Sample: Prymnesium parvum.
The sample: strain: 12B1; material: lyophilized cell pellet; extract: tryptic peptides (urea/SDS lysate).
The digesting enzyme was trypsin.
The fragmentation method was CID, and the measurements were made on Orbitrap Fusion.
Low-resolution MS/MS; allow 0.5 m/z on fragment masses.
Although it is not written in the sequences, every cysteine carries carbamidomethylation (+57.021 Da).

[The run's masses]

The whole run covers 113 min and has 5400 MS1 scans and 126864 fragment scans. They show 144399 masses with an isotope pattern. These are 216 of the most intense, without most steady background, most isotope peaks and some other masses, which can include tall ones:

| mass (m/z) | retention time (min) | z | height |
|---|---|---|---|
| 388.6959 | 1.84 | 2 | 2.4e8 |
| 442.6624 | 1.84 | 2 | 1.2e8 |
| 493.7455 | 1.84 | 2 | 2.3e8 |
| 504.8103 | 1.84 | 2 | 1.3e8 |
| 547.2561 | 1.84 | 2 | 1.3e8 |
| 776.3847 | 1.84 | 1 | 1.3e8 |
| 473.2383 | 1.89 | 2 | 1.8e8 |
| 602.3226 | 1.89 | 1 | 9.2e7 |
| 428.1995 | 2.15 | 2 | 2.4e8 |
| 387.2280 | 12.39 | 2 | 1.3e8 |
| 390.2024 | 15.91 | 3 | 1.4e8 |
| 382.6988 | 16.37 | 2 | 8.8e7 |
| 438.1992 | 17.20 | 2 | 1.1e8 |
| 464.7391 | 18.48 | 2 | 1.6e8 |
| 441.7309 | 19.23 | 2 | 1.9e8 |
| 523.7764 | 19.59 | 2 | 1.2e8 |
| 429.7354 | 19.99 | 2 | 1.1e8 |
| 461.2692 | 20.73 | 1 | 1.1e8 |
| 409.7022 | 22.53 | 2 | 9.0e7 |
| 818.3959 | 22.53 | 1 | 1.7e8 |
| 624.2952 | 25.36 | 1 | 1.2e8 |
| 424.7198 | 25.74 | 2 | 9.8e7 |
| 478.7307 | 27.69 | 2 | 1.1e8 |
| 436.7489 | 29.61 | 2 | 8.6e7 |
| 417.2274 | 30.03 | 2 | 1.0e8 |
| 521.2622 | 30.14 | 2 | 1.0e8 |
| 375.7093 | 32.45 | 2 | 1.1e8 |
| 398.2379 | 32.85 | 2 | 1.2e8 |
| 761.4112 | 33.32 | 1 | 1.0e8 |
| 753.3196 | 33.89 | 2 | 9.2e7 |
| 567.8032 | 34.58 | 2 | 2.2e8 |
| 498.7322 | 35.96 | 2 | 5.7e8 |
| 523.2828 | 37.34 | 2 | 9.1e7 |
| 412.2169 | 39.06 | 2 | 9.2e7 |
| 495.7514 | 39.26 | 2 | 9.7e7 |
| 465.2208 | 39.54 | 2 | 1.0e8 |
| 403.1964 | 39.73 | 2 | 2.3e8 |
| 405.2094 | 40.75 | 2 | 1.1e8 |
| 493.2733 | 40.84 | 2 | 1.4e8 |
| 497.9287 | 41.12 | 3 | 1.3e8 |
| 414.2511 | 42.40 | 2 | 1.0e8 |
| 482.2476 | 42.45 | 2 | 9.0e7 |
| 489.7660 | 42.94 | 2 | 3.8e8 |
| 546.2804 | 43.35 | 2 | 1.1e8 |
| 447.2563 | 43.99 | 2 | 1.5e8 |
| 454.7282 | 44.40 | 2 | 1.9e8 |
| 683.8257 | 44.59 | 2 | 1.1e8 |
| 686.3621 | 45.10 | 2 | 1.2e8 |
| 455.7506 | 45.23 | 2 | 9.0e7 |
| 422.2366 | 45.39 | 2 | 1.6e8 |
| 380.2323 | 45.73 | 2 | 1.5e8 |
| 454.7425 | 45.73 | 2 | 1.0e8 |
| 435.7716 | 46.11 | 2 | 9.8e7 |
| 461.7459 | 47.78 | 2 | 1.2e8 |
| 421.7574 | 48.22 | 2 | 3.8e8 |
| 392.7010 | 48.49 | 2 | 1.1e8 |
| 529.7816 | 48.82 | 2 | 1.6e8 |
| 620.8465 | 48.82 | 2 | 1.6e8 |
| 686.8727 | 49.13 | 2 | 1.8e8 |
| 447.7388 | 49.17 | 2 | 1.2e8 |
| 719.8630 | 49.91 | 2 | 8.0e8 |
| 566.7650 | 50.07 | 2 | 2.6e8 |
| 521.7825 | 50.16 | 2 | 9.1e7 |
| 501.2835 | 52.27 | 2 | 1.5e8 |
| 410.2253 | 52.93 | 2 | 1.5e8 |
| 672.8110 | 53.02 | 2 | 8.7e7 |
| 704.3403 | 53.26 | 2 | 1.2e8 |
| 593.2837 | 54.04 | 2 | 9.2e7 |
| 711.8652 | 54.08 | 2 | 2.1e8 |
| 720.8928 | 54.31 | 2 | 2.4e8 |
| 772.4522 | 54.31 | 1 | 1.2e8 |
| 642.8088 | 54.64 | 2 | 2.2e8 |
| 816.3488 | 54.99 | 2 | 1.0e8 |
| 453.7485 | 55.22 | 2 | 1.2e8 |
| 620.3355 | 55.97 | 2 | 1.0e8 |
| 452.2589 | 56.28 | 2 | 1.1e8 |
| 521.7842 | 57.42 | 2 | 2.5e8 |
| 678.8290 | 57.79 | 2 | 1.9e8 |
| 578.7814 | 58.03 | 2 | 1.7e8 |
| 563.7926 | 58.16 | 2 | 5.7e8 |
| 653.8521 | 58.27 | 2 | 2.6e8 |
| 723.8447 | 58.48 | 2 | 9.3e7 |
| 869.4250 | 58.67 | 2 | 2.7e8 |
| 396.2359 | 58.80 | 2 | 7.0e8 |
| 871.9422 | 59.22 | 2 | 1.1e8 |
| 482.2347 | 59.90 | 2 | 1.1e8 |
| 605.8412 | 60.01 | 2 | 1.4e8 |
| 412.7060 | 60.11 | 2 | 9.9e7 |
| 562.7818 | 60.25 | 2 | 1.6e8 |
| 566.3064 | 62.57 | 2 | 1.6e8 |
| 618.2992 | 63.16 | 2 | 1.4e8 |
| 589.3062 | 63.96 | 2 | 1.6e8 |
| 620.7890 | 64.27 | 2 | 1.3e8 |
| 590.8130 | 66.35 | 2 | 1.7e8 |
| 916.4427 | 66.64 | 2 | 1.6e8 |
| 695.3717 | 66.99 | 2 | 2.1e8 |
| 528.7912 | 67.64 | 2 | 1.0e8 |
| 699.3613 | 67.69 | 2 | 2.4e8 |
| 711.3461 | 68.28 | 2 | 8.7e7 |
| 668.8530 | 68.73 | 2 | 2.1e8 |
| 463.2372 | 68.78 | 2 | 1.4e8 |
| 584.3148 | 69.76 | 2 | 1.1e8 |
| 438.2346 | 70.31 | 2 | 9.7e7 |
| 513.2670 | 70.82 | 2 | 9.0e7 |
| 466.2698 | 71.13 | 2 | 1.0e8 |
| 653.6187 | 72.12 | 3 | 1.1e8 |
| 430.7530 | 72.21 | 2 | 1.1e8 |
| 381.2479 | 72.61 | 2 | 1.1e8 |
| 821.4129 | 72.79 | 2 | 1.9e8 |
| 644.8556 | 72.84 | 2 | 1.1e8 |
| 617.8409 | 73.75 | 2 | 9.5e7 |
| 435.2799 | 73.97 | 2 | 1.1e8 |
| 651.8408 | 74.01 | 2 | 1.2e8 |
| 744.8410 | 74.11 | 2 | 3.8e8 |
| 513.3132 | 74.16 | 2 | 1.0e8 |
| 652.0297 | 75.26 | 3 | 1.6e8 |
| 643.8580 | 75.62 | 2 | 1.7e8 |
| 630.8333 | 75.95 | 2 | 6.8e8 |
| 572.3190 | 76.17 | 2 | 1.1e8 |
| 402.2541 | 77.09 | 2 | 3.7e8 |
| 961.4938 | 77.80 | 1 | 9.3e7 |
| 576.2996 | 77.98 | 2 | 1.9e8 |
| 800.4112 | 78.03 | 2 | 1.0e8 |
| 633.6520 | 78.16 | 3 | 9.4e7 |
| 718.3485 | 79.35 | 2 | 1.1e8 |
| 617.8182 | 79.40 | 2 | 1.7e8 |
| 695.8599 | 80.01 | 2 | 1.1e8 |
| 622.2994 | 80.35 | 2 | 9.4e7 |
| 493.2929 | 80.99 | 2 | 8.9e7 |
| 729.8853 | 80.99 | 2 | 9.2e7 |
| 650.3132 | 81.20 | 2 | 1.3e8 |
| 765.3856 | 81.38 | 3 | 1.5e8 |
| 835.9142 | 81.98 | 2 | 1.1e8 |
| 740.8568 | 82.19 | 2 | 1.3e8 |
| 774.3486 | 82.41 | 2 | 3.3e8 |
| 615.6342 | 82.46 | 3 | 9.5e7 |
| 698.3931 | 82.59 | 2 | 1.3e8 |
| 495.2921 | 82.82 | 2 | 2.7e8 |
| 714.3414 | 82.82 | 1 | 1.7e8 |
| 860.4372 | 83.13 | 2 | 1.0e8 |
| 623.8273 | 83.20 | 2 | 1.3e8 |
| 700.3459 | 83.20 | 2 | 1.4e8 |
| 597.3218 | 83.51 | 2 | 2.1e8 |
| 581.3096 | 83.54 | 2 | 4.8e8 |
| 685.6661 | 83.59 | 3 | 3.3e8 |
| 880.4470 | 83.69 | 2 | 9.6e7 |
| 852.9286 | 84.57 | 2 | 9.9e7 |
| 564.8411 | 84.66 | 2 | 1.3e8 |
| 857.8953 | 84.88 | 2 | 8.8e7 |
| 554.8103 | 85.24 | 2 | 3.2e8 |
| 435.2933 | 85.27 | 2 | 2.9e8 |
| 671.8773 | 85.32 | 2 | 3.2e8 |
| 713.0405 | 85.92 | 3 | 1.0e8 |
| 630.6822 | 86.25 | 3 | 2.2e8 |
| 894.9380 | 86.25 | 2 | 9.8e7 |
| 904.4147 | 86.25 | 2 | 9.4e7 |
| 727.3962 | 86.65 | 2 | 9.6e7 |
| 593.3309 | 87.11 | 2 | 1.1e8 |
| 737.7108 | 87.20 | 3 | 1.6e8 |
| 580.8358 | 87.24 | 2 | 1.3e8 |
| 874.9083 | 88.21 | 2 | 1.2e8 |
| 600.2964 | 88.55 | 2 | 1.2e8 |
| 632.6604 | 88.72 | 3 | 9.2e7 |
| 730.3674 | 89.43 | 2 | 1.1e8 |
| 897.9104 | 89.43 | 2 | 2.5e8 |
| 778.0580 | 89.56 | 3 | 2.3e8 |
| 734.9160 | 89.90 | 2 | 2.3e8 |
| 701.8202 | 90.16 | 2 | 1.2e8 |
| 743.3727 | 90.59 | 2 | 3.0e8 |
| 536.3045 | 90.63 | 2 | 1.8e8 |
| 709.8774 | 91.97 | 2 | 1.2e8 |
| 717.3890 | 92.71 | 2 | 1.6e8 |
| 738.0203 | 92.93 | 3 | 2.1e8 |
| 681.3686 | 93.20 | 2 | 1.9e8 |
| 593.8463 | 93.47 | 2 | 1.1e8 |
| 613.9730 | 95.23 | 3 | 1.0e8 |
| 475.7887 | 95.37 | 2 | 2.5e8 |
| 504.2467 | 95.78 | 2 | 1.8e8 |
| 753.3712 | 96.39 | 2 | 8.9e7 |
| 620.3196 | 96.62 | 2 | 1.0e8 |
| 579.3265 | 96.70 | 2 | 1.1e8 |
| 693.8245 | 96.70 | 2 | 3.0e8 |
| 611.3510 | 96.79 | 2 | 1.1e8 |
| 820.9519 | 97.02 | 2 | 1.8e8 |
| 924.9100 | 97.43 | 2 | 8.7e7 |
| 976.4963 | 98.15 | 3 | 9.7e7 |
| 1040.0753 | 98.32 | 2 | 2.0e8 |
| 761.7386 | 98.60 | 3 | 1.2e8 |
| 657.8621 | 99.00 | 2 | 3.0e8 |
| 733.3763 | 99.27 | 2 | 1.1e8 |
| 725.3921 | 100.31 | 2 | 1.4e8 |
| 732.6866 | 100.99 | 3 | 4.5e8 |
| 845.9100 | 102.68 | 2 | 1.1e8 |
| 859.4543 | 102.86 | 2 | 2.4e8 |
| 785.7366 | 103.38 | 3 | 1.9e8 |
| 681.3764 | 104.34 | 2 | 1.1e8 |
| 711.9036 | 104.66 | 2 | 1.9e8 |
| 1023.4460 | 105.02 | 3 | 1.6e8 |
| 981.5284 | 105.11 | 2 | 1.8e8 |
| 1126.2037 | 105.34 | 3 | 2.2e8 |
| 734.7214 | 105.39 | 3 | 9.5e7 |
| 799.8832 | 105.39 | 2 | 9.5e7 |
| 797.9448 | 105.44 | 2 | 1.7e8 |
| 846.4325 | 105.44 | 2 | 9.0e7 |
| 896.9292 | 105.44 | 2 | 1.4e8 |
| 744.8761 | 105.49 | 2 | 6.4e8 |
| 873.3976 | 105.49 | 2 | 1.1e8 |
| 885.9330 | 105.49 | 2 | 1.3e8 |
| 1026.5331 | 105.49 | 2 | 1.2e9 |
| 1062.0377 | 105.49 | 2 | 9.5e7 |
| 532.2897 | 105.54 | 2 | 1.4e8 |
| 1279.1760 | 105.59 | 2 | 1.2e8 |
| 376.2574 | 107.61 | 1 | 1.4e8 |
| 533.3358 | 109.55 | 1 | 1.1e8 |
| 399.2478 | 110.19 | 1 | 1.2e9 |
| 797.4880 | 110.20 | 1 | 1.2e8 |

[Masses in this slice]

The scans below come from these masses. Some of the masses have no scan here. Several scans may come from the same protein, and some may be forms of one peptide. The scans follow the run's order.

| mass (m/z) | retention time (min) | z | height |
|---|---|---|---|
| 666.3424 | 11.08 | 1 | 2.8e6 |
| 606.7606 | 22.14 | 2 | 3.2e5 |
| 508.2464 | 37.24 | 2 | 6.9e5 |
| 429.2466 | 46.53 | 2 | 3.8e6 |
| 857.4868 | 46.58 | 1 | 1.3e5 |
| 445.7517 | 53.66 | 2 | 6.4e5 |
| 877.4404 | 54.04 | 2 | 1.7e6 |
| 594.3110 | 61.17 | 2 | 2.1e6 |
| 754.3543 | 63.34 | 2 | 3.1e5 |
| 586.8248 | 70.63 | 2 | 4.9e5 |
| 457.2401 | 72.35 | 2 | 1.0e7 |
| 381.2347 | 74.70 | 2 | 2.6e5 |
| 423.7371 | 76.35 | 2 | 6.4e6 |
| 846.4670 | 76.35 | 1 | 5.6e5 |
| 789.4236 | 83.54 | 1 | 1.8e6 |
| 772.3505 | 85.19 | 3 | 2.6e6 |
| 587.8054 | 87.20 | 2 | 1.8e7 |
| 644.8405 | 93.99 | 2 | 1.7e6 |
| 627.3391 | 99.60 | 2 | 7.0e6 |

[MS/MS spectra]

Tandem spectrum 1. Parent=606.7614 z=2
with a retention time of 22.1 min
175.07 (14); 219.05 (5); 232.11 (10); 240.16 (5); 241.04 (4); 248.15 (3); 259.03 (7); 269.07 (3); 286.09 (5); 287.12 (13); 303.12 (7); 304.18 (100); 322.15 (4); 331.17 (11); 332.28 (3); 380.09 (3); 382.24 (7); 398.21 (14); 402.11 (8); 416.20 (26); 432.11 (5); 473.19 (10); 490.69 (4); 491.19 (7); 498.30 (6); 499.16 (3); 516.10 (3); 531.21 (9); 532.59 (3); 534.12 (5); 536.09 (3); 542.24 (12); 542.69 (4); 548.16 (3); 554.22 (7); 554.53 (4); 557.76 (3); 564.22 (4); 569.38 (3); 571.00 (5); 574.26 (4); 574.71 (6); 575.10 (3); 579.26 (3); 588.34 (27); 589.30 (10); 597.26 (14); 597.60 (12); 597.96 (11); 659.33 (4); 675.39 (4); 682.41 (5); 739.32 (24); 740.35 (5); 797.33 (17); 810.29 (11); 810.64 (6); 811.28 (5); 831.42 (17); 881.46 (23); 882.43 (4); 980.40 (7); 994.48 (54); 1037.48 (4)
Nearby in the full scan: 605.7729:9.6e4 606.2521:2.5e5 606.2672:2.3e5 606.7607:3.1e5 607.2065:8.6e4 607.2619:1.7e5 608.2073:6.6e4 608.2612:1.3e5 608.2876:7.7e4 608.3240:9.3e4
Sequence: AM(ox)YGDQDPATK, 99%
Source protein: TPM domain-containing protein (AB1Y20_005930, A0AB34J340)
Interpreted peaks: 219.05 (b2) | 248.15 (y2) | 382.24 (b3) | 398.21 (y4-H2O) | 416.20 (y4 or y8^2) | 531.21 (y5) | 554.22 (b5) | 597.60 (precursor-H2O^2) | 659.33 (y6) | 682.41 (b6) | 797.33 (b7) | 831.42 (y8) | 994.48 (y9)

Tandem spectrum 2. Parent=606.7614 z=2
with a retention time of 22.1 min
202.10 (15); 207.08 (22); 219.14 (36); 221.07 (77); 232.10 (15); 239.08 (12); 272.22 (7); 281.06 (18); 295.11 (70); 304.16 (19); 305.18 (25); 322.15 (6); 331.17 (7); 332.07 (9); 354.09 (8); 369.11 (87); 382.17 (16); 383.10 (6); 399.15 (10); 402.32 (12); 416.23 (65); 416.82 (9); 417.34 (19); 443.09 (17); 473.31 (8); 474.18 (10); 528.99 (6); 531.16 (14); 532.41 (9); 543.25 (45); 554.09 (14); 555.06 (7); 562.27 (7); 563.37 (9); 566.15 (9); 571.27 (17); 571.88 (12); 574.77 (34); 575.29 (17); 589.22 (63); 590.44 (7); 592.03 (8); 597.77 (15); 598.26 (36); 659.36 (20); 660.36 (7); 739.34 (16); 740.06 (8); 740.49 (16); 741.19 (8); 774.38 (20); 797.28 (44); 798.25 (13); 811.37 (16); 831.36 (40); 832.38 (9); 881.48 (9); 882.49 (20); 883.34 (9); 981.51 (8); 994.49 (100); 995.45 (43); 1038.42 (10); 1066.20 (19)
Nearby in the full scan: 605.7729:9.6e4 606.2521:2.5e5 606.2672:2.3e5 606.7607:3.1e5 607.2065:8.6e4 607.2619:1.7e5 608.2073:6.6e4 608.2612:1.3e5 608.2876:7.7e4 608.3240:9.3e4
The same precursor as scan 1 and at about the same time. The peaks in common include scan 1's b2, b3, b5, b7, y5, y6, y8 and y9.
Sequence: AM(ox)YGDQDPATK, 99%
Source protein: TPM domain-containing protein (AB1Y20_005930, A0AB34J340)
Interpreted peaks: 219.14 (b2) | 354.09 (a3) | 382.17 (b3) | 416.23 (y4) | 531.16 (y5) | 554.09 (b5) | 562.27 (y10-H2O^2) | 571.27 (y10^2) | 597.77 (precursor-H2O^2) | 659.36 (y6) | 660.36 (y6 isotope) | 774.38 (y7) | 797.28 (b7) | 798.25 (b7 isotope) | 831.36 (y8) | 832.38 (y8 isotope) | 994.49 (y9) | 995.45 (y9 isotope) | 1038.42 (a10)

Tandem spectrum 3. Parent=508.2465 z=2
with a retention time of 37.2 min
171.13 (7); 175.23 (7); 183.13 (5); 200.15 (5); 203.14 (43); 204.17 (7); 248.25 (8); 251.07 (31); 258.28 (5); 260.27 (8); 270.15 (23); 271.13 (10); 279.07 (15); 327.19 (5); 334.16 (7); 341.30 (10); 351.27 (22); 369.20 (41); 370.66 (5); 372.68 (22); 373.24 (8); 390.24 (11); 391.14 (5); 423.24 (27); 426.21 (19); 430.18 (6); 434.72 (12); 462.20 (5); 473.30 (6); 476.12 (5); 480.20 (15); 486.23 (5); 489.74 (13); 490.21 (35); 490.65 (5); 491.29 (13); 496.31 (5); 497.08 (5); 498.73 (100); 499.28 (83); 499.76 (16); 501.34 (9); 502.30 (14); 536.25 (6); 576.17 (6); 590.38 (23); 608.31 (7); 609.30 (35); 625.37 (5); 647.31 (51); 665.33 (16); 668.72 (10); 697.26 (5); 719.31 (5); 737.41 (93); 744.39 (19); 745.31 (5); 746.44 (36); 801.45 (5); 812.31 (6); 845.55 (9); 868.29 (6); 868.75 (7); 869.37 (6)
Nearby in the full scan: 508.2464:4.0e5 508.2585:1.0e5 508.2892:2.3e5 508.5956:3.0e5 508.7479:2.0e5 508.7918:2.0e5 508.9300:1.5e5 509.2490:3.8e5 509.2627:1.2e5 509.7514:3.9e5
Sequence: FMKEEFGK, 99%
Source protein: Glutathione transferase (AB1Y20_001821, A0AB34K9P9)
Interpreted peaks: 204.17 (y2) | 251.07 (a2) | 279.07 (b2) | 334.16 (y3-NH3) | 351.27 (y3) | 369.20 (y6^2) | 390.24 (b3-NH3) | 434.72 (y7^2) | 462.20 (y4-H2O) | 480.20 (y4) | 499.28 (precursor-H2O^2) | 536.25 (b4) | 609.30 (y5) | 647.31 (b5-H2O) | 665.33 (b5) | 719.31 (y6-H2O) | 737.41 (y6) | 812.31 (b6) | 869.37 (b7)

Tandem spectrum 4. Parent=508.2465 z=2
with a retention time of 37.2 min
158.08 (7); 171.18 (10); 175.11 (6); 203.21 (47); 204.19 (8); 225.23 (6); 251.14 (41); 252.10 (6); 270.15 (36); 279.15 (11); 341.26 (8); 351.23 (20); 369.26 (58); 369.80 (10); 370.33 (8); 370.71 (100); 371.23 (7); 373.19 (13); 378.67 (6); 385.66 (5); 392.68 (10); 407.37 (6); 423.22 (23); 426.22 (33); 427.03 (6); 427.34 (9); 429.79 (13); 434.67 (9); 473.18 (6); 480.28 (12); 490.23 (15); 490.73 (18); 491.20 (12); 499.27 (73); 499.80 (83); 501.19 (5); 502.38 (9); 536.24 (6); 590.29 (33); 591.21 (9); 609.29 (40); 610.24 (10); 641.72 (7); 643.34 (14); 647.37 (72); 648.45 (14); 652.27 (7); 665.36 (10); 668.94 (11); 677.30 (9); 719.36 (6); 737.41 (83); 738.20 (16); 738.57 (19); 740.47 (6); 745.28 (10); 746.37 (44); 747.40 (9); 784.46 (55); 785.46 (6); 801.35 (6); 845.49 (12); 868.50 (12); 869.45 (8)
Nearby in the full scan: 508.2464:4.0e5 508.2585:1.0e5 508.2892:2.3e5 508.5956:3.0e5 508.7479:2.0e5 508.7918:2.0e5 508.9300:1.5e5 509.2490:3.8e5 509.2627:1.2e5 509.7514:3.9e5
The same precursor as scan 3 and at about the same time. Recurring here: scan 3's b2, b4, b5, y3, y4, y5, y6 and y6^2.
Sequence: FMKEEFGK, 99%
Source protein: Glutathione transferase (AB1Y20_001821, A0AB34K9P9)
Interpreted peaks: 251.14 (a2) | 279.15 (b2) | 351.23 (y3) | 369.26 (y6^2) | 407.37 (b3) | 480.28 (y4) | 499.27 (precursor-H2O^2) | 536.24 (b4) | 609.29 (y5) | 610.24 (y5 isotope) | 647.37 (b5-H2O) | 648.45 (b5-H2O isotope) | 665.36 (b5) | 719.36 (y6-H2O) | 737.41 (y6) | 868.50 (y7)

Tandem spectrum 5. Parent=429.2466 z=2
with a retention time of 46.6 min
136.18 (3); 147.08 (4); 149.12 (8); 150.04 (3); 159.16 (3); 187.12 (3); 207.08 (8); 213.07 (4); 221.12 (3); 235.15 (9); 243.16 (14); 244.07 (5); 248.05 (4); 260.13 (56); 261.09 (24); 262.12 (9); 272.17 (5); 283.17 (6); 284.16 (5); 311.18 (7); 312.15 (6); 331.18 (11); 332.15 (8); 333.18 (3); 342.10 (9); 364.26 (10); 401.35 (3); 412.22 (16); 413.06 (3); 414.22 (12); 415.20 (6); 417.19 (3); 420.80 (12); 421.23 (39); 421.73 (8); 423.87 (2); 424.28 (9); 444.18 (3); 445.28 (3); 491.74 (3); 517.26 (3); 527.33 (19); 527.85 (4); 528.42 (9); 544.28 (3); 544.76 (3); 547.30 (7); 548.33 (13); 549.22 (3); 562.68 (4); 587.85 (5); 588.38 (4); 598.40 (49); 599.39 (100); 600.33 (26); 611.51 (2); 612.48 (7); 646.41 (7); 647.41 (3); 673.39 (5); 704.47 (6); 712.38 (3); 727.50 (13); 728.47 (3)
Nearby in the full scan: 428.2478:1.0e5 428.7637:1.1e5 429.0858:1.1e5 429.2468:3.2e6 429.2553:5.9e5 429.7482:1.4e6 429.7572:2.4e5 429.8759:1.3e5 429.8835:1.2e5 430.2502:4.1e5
Sequence: MQALPAVK, 98%
Source protein: Glutathione transferase (AB1Y20_001821, A0AB34K9P9)
Interpreted peaks: 147.08 (y1) | 243.16 (b2-NH3) | 260.13 (b2) | 331.18 (b3) | 414.22 (y4) | 421.23 (precursor-NH3^2) | 444.18 (b4) | 527.33 (y5) | 598.40 (y6)

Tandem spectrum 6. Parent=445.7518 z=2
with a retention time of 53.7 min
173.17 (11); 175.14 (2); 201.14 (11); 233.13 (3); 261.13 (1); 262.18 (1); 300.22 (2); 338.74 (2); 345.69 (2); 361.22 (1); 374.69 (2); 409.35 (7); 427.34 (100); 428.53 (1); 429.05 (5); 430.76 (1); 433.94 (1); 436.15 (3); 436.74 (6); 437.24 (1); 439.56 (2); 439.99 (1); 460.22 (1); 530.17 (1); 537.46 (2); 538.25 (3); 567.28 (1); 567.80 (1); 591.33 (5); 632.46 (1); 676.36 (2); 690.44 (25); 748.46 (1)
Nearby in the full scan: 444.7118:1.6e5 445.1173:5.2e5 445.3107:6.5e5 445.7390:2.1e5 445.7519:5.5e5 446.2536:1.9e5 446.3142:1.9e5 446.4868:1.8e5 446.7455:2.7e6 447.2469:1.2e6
Sequence: SIVMVVDK, 99%
Source protein: TPM domain-containing protein (AB1Y20_005930, A0AB34J340)
Interpreted peaks: 173.17 (a2) | 201.14 (b2) | 436.74 (precursor-H2O^2) | 591.33 (y5) | 690.44 (y6)

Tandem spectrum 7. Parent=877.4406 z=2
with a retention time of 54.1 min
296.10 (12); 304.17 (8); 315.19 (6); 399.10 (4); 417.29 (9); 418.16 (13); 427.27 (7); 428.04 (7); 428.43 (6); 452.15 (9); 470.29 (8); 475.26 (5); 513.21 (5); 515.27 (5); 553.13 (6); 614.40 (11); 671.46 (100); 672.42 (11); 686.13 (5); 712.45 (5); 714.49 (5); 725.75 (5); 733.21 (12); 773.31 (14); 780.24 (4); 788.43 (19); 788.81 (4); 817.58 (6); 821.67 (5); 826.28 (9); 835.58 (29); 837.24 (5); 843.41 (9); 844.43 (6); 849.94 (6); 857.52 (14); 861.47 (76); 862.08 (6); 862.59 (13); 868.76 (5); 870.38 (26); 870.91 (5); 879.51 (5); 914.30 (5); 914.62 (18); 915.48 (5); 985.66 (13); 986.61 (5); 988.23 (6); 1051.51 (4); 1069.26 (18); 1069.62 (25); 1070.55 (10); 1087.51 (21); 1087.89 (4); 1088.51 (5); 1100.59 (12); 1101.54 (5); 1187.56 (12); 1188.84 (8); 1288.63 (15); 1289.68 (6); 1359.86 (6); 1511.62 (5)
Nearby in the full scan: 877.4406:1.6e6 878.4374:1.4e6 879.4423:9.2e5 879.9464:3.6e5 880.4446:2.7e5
Sequence: unidentified

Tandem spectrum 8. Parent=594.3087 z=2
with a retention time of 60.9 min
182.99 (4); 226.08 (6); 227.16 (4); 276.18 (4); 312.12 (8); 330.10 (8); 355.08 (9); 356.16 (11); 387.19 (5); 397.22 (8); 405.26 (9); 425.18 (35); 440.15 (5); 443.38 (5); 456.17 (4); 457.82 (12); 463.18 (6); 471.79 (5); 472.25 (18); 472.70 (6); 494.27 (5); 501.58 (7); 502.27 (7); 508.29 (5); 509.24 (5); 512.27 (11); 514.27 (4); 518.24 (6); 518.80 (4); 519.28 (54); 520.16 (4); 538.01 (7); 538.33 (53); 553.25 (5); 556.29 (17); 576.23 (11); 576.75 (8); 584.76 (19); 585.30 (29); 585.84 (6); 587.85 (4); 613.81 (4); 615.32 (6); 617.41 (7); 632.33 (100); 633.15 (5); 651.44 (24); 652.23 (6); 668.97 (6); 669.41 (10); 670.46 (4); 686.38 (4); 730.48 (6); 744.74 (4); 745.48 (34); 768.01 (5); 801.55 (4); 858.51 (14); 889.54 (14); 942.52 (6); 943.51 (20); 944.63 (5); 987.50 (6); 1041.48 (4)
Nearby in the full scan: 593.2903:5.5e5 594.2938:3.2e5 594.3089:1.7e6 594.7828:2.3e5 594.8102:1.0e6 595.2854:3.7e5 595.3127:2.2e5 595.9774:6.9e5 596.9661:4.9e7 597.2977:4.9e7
Sequence: EAELLLNEEK, 99%
Source protein: ribonuclease H (AB1Y20_023563, A0AB34JGM7)
Interpreted peaks: 276.18 (y2) | 312.12 (b3-H2O) | 330.10 (b3) | 387.19 (y3-H2O) | 405.26 (y3) | 425.18 (b4-H2O) | 443.38 (b4) | 494.27 (y8^2) | 502.27 (y4-NH3) | 519.28 (y4) | 520.16 (y4 isotope) | 538.33 (b5-H2O) | 556.29 (b5) | 585.30 (precursor-H2O^2) | 615.32 (y5-NH3) | 632.33 (y5) | 633.15 (y5 isotope) | 651.44 (b6-H2O) | 669.41 (b6) | 670.46 (b6 isotope) | 745.48 (y6) | 858.51 (y7) | 987.50 (y8)

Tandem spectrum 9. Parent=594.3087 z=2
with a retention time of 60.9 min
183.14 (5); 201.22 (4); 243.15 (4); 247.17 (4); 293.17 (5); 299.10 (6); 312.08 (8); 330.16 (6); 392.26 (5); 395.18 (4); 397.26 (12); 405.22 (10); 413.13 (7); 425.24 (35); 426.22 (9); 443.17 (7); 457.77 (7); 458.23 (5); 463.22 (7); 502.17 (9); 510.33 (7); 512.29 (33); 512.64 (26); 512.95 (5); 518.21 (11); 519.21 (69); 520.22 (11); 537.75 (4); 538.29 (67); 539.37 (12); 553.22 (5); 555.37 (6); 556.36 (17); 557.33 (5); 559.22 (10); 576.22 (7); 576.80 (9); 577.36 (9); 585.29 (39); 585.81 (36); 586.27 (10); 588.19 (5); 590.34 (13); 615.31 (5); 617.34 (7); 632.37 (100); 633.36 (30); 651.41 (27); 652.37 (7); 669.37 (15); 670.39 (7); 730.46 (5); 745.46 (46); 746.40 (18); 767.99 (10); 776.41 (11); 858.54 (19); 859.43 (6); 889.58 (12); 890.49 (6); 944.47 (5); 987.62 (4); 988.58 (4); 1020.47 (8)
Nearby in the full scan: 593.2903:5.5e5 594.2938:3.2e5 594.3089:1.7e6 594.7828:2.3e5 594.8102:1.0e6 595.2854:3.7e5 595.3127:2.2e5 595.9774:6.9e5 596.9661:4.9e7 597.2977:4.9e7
Same precursor as scan 8 and at about the same time. Shared peaks include scan 8's b5, b6, y3, y4, y5, y6, y7 and y8.
Sequence: EAELLLNEEK, 99%
Source protein: ribonuclease H (AB1Y20_023563, A0AB34JGM7)
Interpreted peaks: 183.14 (b2-H2O) | 201.22 (b2) | 312.08 (b3-H2O) | 330.16 (b3) | 405.22 (y3) | 425.24 (b4-H2O) | 426.22 (b4-H2O isotope) | 443.17 (b4) | 502.17 (y4-NH3) | 519.21 (y4) | 520.22 (y4 isotope) | 538.29 (b5-H2O) | 539.37 (b5-H2O isotope) | 556.36 (b5) | 557.33 (b5 isotope) | 585.29 (precursor-H2O^2) | 615.31 (y5-NH3) | 632.37 (y5) | 633.36 (y5 isotope) | 651.41 (b6-H2O) | 652.37 (b6-H2O isotope) | 669.37 (b6) | 670.39 (b6 isotope) | 745.46 (y6) | 746.40 (y6 isotope) | 858.54 (y7) | 859.43 (y7 isotope) | 987.62 (y8)

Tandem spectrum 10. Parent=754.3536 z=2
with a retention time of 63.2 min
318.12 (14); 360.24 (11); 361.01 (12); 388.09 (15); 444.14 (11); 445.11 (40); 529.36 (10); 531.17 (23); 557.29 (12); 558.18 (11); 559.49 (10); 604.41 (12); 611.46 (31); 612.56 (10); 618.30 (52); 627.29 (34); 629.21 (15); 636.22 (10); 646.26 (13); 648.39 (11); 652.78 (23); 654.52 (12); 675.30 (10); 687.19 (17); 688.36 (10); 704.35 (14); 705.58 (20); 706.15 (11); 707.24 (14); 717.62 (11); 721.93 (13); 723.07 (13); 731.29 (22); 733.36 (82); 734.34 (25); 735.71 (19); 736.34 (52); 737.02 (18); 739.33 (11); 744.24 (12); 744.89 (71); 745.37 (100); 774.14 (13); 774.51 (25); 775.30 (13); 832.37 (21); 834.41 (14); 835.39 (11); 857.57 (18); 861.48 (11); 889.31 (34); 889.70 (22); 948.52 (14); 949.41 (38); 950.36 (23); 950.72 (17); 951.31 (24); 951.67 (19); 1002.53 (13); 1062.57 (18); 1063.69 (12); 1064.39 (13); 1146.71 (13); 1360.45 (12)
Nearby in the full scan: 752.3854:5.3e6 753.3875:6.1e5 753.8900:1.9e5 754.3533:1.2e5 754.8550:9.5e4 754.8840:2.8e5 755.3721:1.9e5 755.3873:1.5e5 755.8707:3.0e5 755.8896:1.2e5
Sequence: VEEM(ox)LGVSDDLQR as its M+1 isotope, 99%
Source protein: Glutathione transferase (AB1Y20_001821, A0AB34K9P9)
Interpreted peaks: 445.11 (y8^2) | 531.17 (y4) | 618.30 (b5) | 629.21 (y5-NH3) | 646.26 (y5) | 675.30 (b6) | 704.35 (y12^2) | 733.36 (y6) | 734.34 (y6 isotope) | 744.89 (precursor-H2O^2) | 774.51 (b7) | 832.37 (y7) | 861.48 (b8) | 889.31 (y8) | 1002.53 (y9)

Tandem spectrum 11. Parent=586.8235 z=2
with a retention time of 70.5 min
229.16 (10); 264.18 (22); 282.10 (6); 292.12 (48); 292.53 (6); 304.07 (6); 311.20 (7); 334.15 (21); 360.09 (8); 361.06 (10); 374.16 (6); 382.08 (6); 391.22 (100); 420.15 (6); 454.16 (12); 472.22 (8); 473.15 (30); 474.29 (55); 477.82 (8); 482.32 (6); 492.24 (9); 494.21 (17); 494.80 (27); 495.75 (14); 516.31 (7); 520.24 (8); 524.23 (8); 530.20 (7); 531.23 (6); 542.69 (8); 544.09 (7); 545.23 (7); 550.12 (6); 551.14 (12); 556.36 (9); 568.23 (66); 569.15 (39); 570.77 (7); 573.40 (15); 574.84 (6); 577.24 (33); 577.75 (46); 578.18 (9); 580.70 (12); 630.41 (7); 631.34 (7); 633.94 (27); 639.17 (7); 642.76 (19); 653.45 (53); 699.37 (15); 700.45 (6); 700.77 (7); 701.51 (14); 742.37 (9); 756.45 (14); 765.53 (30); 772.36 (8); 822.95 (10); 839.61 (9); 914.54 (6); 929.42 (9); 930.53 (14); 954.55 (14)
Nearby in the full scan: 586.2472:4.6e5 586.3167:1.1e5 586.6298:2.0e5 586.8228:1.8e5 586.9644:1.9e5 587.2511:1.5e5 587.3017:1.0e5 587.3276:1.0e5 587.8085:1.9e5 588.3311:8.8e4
Sequence: FADWPALKPK, 90%
Source protein: Glutathione transferase (AB1Y20_001821, A0AB34K9P9)
Interpreted peaks: 334.15 (b3) | 477.82 (y8^2) | 492.24 (a4) | 520.24 (b4) | 556.36 (y5) | 577.75 (precursor-H2O^2) | 653.45 (y6) | 839.61 (y7) | 929.42 (b8) | 954.55 (y8)

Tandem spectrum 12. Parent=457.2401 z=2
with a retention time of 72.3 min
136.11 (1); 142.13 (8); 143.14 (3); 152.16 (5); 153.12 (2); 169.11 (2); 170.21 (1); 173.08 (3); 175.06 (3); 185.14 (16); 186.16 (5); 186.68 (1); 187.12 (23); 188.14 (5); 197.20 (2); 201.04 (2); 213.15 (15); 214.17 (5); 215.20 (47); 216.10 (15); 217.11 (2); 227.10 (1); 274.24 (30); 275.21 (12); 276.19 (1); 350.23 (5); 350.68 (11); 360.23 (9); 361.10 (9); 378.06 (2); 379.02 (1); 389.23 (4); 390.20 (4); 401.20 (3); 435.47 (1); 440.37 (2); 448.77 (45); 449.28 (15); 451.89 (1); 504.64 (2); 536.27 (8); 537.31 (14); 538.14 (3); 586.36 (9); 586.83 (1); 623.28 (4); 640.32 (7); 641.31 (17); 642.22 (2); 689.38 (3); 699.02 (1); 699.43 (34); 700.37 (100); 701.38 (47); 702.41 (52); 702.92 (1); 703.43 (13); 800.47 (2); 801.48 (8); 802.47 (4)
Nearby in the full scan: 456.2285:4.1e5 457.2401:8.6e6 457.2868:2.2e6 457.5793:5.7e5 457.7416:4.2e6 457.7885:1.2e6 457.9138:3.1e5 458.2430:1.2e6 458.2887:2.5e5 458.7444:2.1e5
Sequence: LTYFDVR, 99%
Source protein: Glutathione transferase (AB1Y20_001821, A0AB34K9P9)
Interpreted peaks: 175.06 (y1) | 187.12 (a2) | 215.20 (b2) | 274.24 (y2) | 360.23 (b3-H2O) | 389.23 (y3) | 536.27 (y4) | 623.28 (b5-NH3) | 640.32 (b5) | 699.43 (y5) | 800.47 (y6)

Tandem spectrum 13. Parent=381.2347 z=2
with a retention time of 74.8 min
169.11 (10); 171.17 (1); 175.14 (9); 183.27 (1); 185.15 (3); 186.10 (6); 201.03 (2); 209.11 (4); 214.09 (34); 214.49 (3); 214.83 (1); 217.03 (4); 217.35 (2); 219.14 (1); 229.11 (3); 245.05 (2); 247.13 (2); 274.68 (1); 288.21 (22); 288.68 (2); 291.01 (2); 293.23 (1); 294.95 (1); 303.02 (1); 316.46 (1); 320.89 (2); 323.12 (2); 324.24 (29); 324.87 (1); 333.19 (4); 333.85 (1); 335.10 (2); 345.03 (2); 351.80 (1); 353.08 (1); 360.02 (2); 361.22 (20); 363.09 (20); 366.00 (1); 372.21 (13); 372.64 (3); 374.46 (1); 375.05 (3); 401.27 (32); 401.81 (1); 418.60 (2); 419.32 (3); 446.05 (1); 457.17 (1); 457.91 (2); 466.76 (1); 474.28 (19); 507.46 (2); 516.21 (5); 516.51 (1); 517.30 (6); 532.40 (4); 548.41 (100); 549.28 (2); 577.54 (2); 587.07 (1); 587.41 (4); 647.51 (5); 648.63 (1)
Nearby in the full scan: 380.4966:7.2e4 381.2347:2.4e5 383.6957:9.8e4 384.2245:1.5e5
Sequence: GGVFLLR, 99%
Source protein: endopeptidase La (AB1Y20_016566, A0AB34ICR3)
Interpreted peaks: 175.14 (y1) | 186.10 (a3) | 214.09 (b3) | 288.21 (y2) | 324.24 (y5^2) | 333.19 (a4) | 361.22 (b4) | 372.21 (precursor-H2O^2) | 401.27 (y3) | 474.28 (b5) | 548.41 (y4) | 549.28 (y4 isotope) | 587.41 (b6) | 647.51 (y5) | 648.63 (y5 isotope)

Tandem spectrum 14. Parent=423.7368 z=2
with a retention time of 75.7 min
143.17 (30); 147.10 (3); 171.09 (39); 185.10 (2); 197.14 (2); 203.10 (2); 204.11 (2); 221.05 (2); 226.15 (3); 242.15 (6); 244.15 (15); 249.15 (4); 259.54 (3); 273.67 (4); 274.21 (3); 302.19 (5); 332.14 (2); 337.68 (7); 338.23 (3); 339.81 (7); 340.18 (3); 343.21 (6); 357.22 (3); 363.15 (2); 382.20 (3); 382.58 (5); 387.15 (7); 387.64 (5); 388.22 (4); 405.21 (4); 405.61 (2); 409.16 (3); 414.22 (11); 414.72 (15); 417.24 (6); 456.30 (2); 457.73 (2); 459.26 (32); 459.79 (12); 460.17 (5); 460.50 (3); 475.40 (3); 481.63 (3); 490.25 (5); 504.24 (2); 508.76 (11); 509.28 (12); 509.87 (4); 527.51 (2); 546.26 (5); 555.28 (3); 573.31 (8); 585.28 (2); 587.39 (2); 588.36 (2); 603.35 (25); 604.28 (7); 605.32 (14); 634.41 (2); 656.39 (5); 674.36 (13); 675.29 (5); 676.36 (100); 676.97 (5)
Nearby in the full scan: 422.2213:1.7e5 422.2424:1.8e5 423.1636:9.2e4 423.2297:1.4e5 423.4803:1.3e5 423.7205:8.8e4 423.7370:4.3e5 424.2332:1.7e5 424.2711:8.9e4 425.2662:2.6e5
Sequence: GIADFVPK, 99%
Source protein: Glutathione transferase (AB1Y20_001821, A0AB34K9P9)
Interpreted peaks: 143.17 (a2) | 147.10 (y1) | 171.09 (b2) | 226.15 (y2-H2O) | 242.15 (b3) | 244.15 (y2) | 343.21 (y3) | 357.22 (b4) | 414.72 (precursor-H2O^2) | 490.25 (y4) | 504.24 (b5) | 585.28 (b6-H2O) | 603.35 (b6) | 604.28 (b6 isotope) | 605.32 (y5) | 676.36 (y6)

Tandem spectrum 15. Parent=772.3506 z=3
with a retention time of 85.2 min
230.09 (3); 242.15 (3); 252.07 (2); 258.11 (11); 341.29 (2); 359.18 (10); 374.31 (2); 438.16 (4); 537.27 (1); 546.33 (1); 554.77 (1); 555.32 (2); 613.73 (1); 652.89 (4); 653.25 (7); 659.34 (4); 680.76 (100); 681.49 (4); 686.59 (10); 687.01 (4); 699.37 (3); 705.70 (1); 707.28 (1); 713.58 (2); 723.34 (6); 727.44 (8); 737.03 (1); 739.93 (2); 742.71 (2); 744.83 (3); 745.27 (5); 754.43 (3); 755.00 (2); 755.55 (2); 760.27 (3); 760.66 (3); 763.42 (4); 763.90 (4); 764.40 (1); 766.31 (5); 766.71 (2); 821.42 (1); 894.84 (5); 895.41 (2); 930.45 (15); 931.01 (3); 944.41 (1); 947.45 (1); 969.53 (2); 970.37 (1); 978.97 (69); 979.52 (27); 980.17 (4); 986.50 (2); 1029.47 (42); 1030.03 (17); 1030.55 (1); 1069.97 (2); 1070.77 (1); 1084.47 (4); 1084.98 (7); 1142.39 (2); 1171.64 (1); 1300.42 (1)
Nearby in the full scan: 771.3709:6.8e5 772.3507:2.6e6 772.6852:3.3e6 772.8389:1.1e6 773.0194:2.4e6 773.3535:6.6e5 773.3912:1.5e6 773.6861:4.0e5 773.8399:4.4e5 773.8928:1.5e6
Sequence: AWTPAFYM(ox)SM(ox)KPEQFGYTK, 90%
Source protein: Glutathione transferase (AB1Y20_001821, A0AB34K9P9)
Interpreted peaks: 258.11 (b2) | 359.18 (b3) | 438.16 (b4-H2O) | 653.25 (y16^3) | 680.76 (y17-H2O^3) | 686.59 (y17^3) | 894.84 (y14^2) | 930.45 (y15^2) | 978.97 (y16^2) | 1029.47 (y17^2) | 1084.98 (b18^2)

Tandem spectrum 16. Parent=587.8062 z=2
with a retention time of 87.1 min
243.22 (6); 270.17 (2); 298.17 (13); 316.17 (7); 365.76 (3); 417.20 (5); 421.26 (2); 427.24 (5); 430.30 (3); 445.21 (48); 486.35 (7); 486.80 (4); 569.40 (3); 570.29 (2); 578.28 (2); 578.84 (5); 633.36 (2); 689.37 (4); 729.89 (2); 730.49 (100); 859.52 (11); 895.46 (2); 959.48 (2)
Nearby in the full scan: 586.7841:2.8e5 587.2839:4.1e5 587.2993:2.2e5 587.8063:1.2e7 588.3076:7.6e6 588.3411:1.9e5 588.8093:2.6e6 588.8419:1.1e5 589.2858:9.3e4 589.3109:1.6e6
Sequence: DSLEPFPLTR, 99%
Source protein: Glutathione transferase (AB1Y20_001821, A0AB34K9P9)
Interpreted peaks: 298.17 (b3-H2O) | 316.17 (b3) | 365.76 (y6^2) | 417.20 (a4) | 427.24 (b4-H2O) | 430.30 (y7^2) | 445.21 (b4) | 486.35 (y4) | 486.80 (y8^2) | 578.84 (precursor-H2O^2) | 689.37 (b6) | 730.49 (y6) | 859.52 (y7)

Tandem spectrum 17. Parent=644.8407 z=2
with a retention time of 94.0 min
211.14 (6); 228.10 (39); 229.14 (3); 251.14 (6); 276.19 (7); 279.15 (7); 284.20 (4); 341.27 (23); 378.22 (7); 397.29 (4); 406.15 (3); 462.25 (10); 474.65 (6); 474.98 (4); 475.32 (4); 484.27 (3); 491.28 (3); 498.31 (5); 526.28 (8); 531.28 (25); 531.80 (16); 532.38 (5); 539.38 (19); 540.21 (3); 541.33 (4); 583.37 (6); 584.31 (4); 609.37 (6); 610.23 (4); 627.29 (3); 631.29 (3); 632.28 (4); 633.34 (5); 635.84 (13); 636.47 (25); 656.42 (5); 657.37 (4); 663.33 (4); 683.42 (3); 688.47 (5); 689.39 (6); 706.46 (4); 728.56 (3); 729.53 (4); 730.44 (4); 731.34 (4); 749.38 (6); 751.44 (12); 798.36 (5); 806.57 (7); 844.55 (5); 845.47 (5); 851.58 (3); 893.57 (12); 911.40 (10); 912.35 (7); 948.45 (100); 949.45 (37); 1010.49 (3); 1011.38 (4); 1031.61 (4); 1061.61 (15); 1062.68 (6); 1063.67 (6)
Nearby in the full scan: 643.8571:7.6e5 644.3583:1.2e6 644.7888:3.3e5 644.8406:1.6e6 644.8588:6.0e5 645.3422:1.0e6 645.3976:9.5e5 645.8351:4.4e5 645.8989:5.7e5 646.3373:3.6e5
Sequence: LNLPNQFWTR, 99%
Source protein: TPM domain-containing protein (AB1Y20_005930, A0AB34J340)
Interpreted peaks: 211.14 (b2-NH3) | 228.10 (b2) | 276.19 (y2) | 341.27 (b3) | 462.25 (y3) | 531.28 (y8^2) | 609.37 (y4) | 635.84 (precursor-H2O^2) | 663.33 (b6-NH3) | 948.45 (y7) | 949.45 (y7 isotope) | 1061.61 (y8) | 1062.68 (y8 isotope)

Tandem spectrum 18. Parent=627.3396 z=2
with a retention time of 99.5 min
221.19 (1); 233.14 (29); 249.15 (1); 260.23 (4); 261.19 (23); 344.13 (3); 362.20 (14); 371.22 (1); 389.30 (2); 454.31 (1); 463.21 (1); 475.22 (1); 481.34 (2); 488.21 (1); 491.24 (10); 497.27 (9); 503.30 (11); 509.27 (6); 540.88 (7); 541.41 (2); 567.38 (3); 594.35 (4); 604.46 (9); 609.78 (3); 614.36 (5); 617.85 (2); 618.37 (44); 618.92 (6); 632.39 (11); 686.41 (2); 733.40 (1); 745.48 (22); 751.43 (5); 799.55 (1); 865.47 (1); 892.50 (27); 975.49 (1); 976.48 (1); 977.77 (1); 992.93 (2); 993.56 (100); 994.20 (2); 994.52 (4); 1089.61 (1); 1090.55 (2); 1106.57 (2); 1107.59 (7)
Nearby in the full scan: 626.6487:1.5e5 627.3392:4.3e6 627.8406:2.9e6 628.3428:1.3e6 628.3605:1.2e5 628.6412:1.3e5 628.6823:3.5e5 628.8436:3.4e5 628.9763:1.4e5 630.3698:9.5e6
Sequence: FITFIENELK, 99%
Source protein: Glutathione transferase (AB1Y20_001821, A0AB34K9P9)
Interpreted peaks: 233.14 (a2) | 260.23 (y2) | 261.19 (b2) | 344.13 (b3-H2O) | 362.20 (b3) | 389.30 (y3) | 481.34 (a4) | 491.24 (b4-H2O) | 497.27 (y8^2) | 503.30 (y4) | 509.27 (b4) | 594.35 (a5) | 604.46 (b5-H2O) | 614.36 (y5-H2O) | 618.37 (precursor-H2O^2) | 632.39 (y5) | 733.40 (b6-H2O) | 745.48 (y6) | 751.43 (b6) | 865.47 (b7) | 892.50 (y7) | 993.56 (y8) | 994.52 (b8) | 1107.59 (b9)

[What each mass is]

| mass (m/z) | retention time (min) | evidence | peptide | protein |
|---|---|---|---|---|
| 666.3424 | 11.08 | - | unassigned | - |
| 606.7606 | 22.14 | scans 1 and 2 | AM(ox)YGDQDPATK | TPM domain-containing protein (A0AB34J340) |
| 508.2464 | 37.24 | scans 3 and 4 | FMKEEFGK | Glutathione transferase (A0AB34K9P9) |
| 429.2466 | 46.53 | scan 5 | MQALPAVK | Glutathione transferase (A0AB34K9P9) |
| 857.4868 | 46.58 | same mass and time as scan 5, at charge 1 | MQALPAVK | Glutathione transferase (A0AB34K9P9) |
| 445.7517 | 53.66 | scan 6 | SIVMVVDK | TPM domain-containing protein (A0AB34J340) |
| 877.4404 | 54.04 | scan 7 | unassigned | - |
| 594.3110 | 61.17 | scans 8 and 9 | EAELLLNEEK | ribonuclease H (A0AB34JGM7) |
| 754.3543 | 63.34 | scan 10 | VEEM(ox)LGVSDDLQR as its M+1 isotope | Glutathione transferase (A0AB34K9P9) |
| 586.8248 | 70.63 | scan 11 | FADWPALKPK | Glutathione transferase (A0AB34K9P9) |
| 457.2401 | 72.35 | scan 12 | LTYFDVR | Glutathione transferase (A0AB34K9P9) |
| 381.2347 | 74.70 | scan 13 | GGVFLLR | endopeptidase La (A0AB34ICR3) |
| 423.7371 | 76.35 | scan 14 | GIADFVPK | Glutathione transferase (A0AB34K9P9) |
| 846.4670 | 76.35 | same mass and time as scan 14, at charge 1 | GIADFVPK | Glutathione transferase (A0AB34K9P9) |
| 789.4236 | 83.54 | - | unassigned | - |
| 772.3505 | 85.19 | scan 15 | AWTPAFYM(ox)SM(ox)KPEQFGYTK | Glutathione transferase (A0AB34K9P9) |
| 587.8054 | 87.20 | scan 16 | DSLEPFPLTR | Glutathione transferase (A0AB34K9P9) |
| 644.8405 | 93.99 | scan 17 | LNLPNQFWTR | TPM domain-containing protein (A0AB34J340) |
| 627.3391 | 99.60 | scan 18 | FITFIENELK | Glutathione transferase (A0AB34K9P9) |

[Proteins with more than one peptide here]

- Scans 1, 2, 6 and 17: 3 peptides of TPM domain-containing protein (AB1Y20_005930, A0AB34J340). These scans cover residues 125-132, 154-163 and 214-224 of its 248 residues.
- Scans 3, 4, 5, 10, 11, 12, 14, 15, 16 and 18: 9 peptides of Glutathione transferase (AB1Y20_001821, A0AB34K9P9). These scans cover residues 35-41, 66-75, 120-151, 163-180, 208-225 and 231-238 of its 248 residues.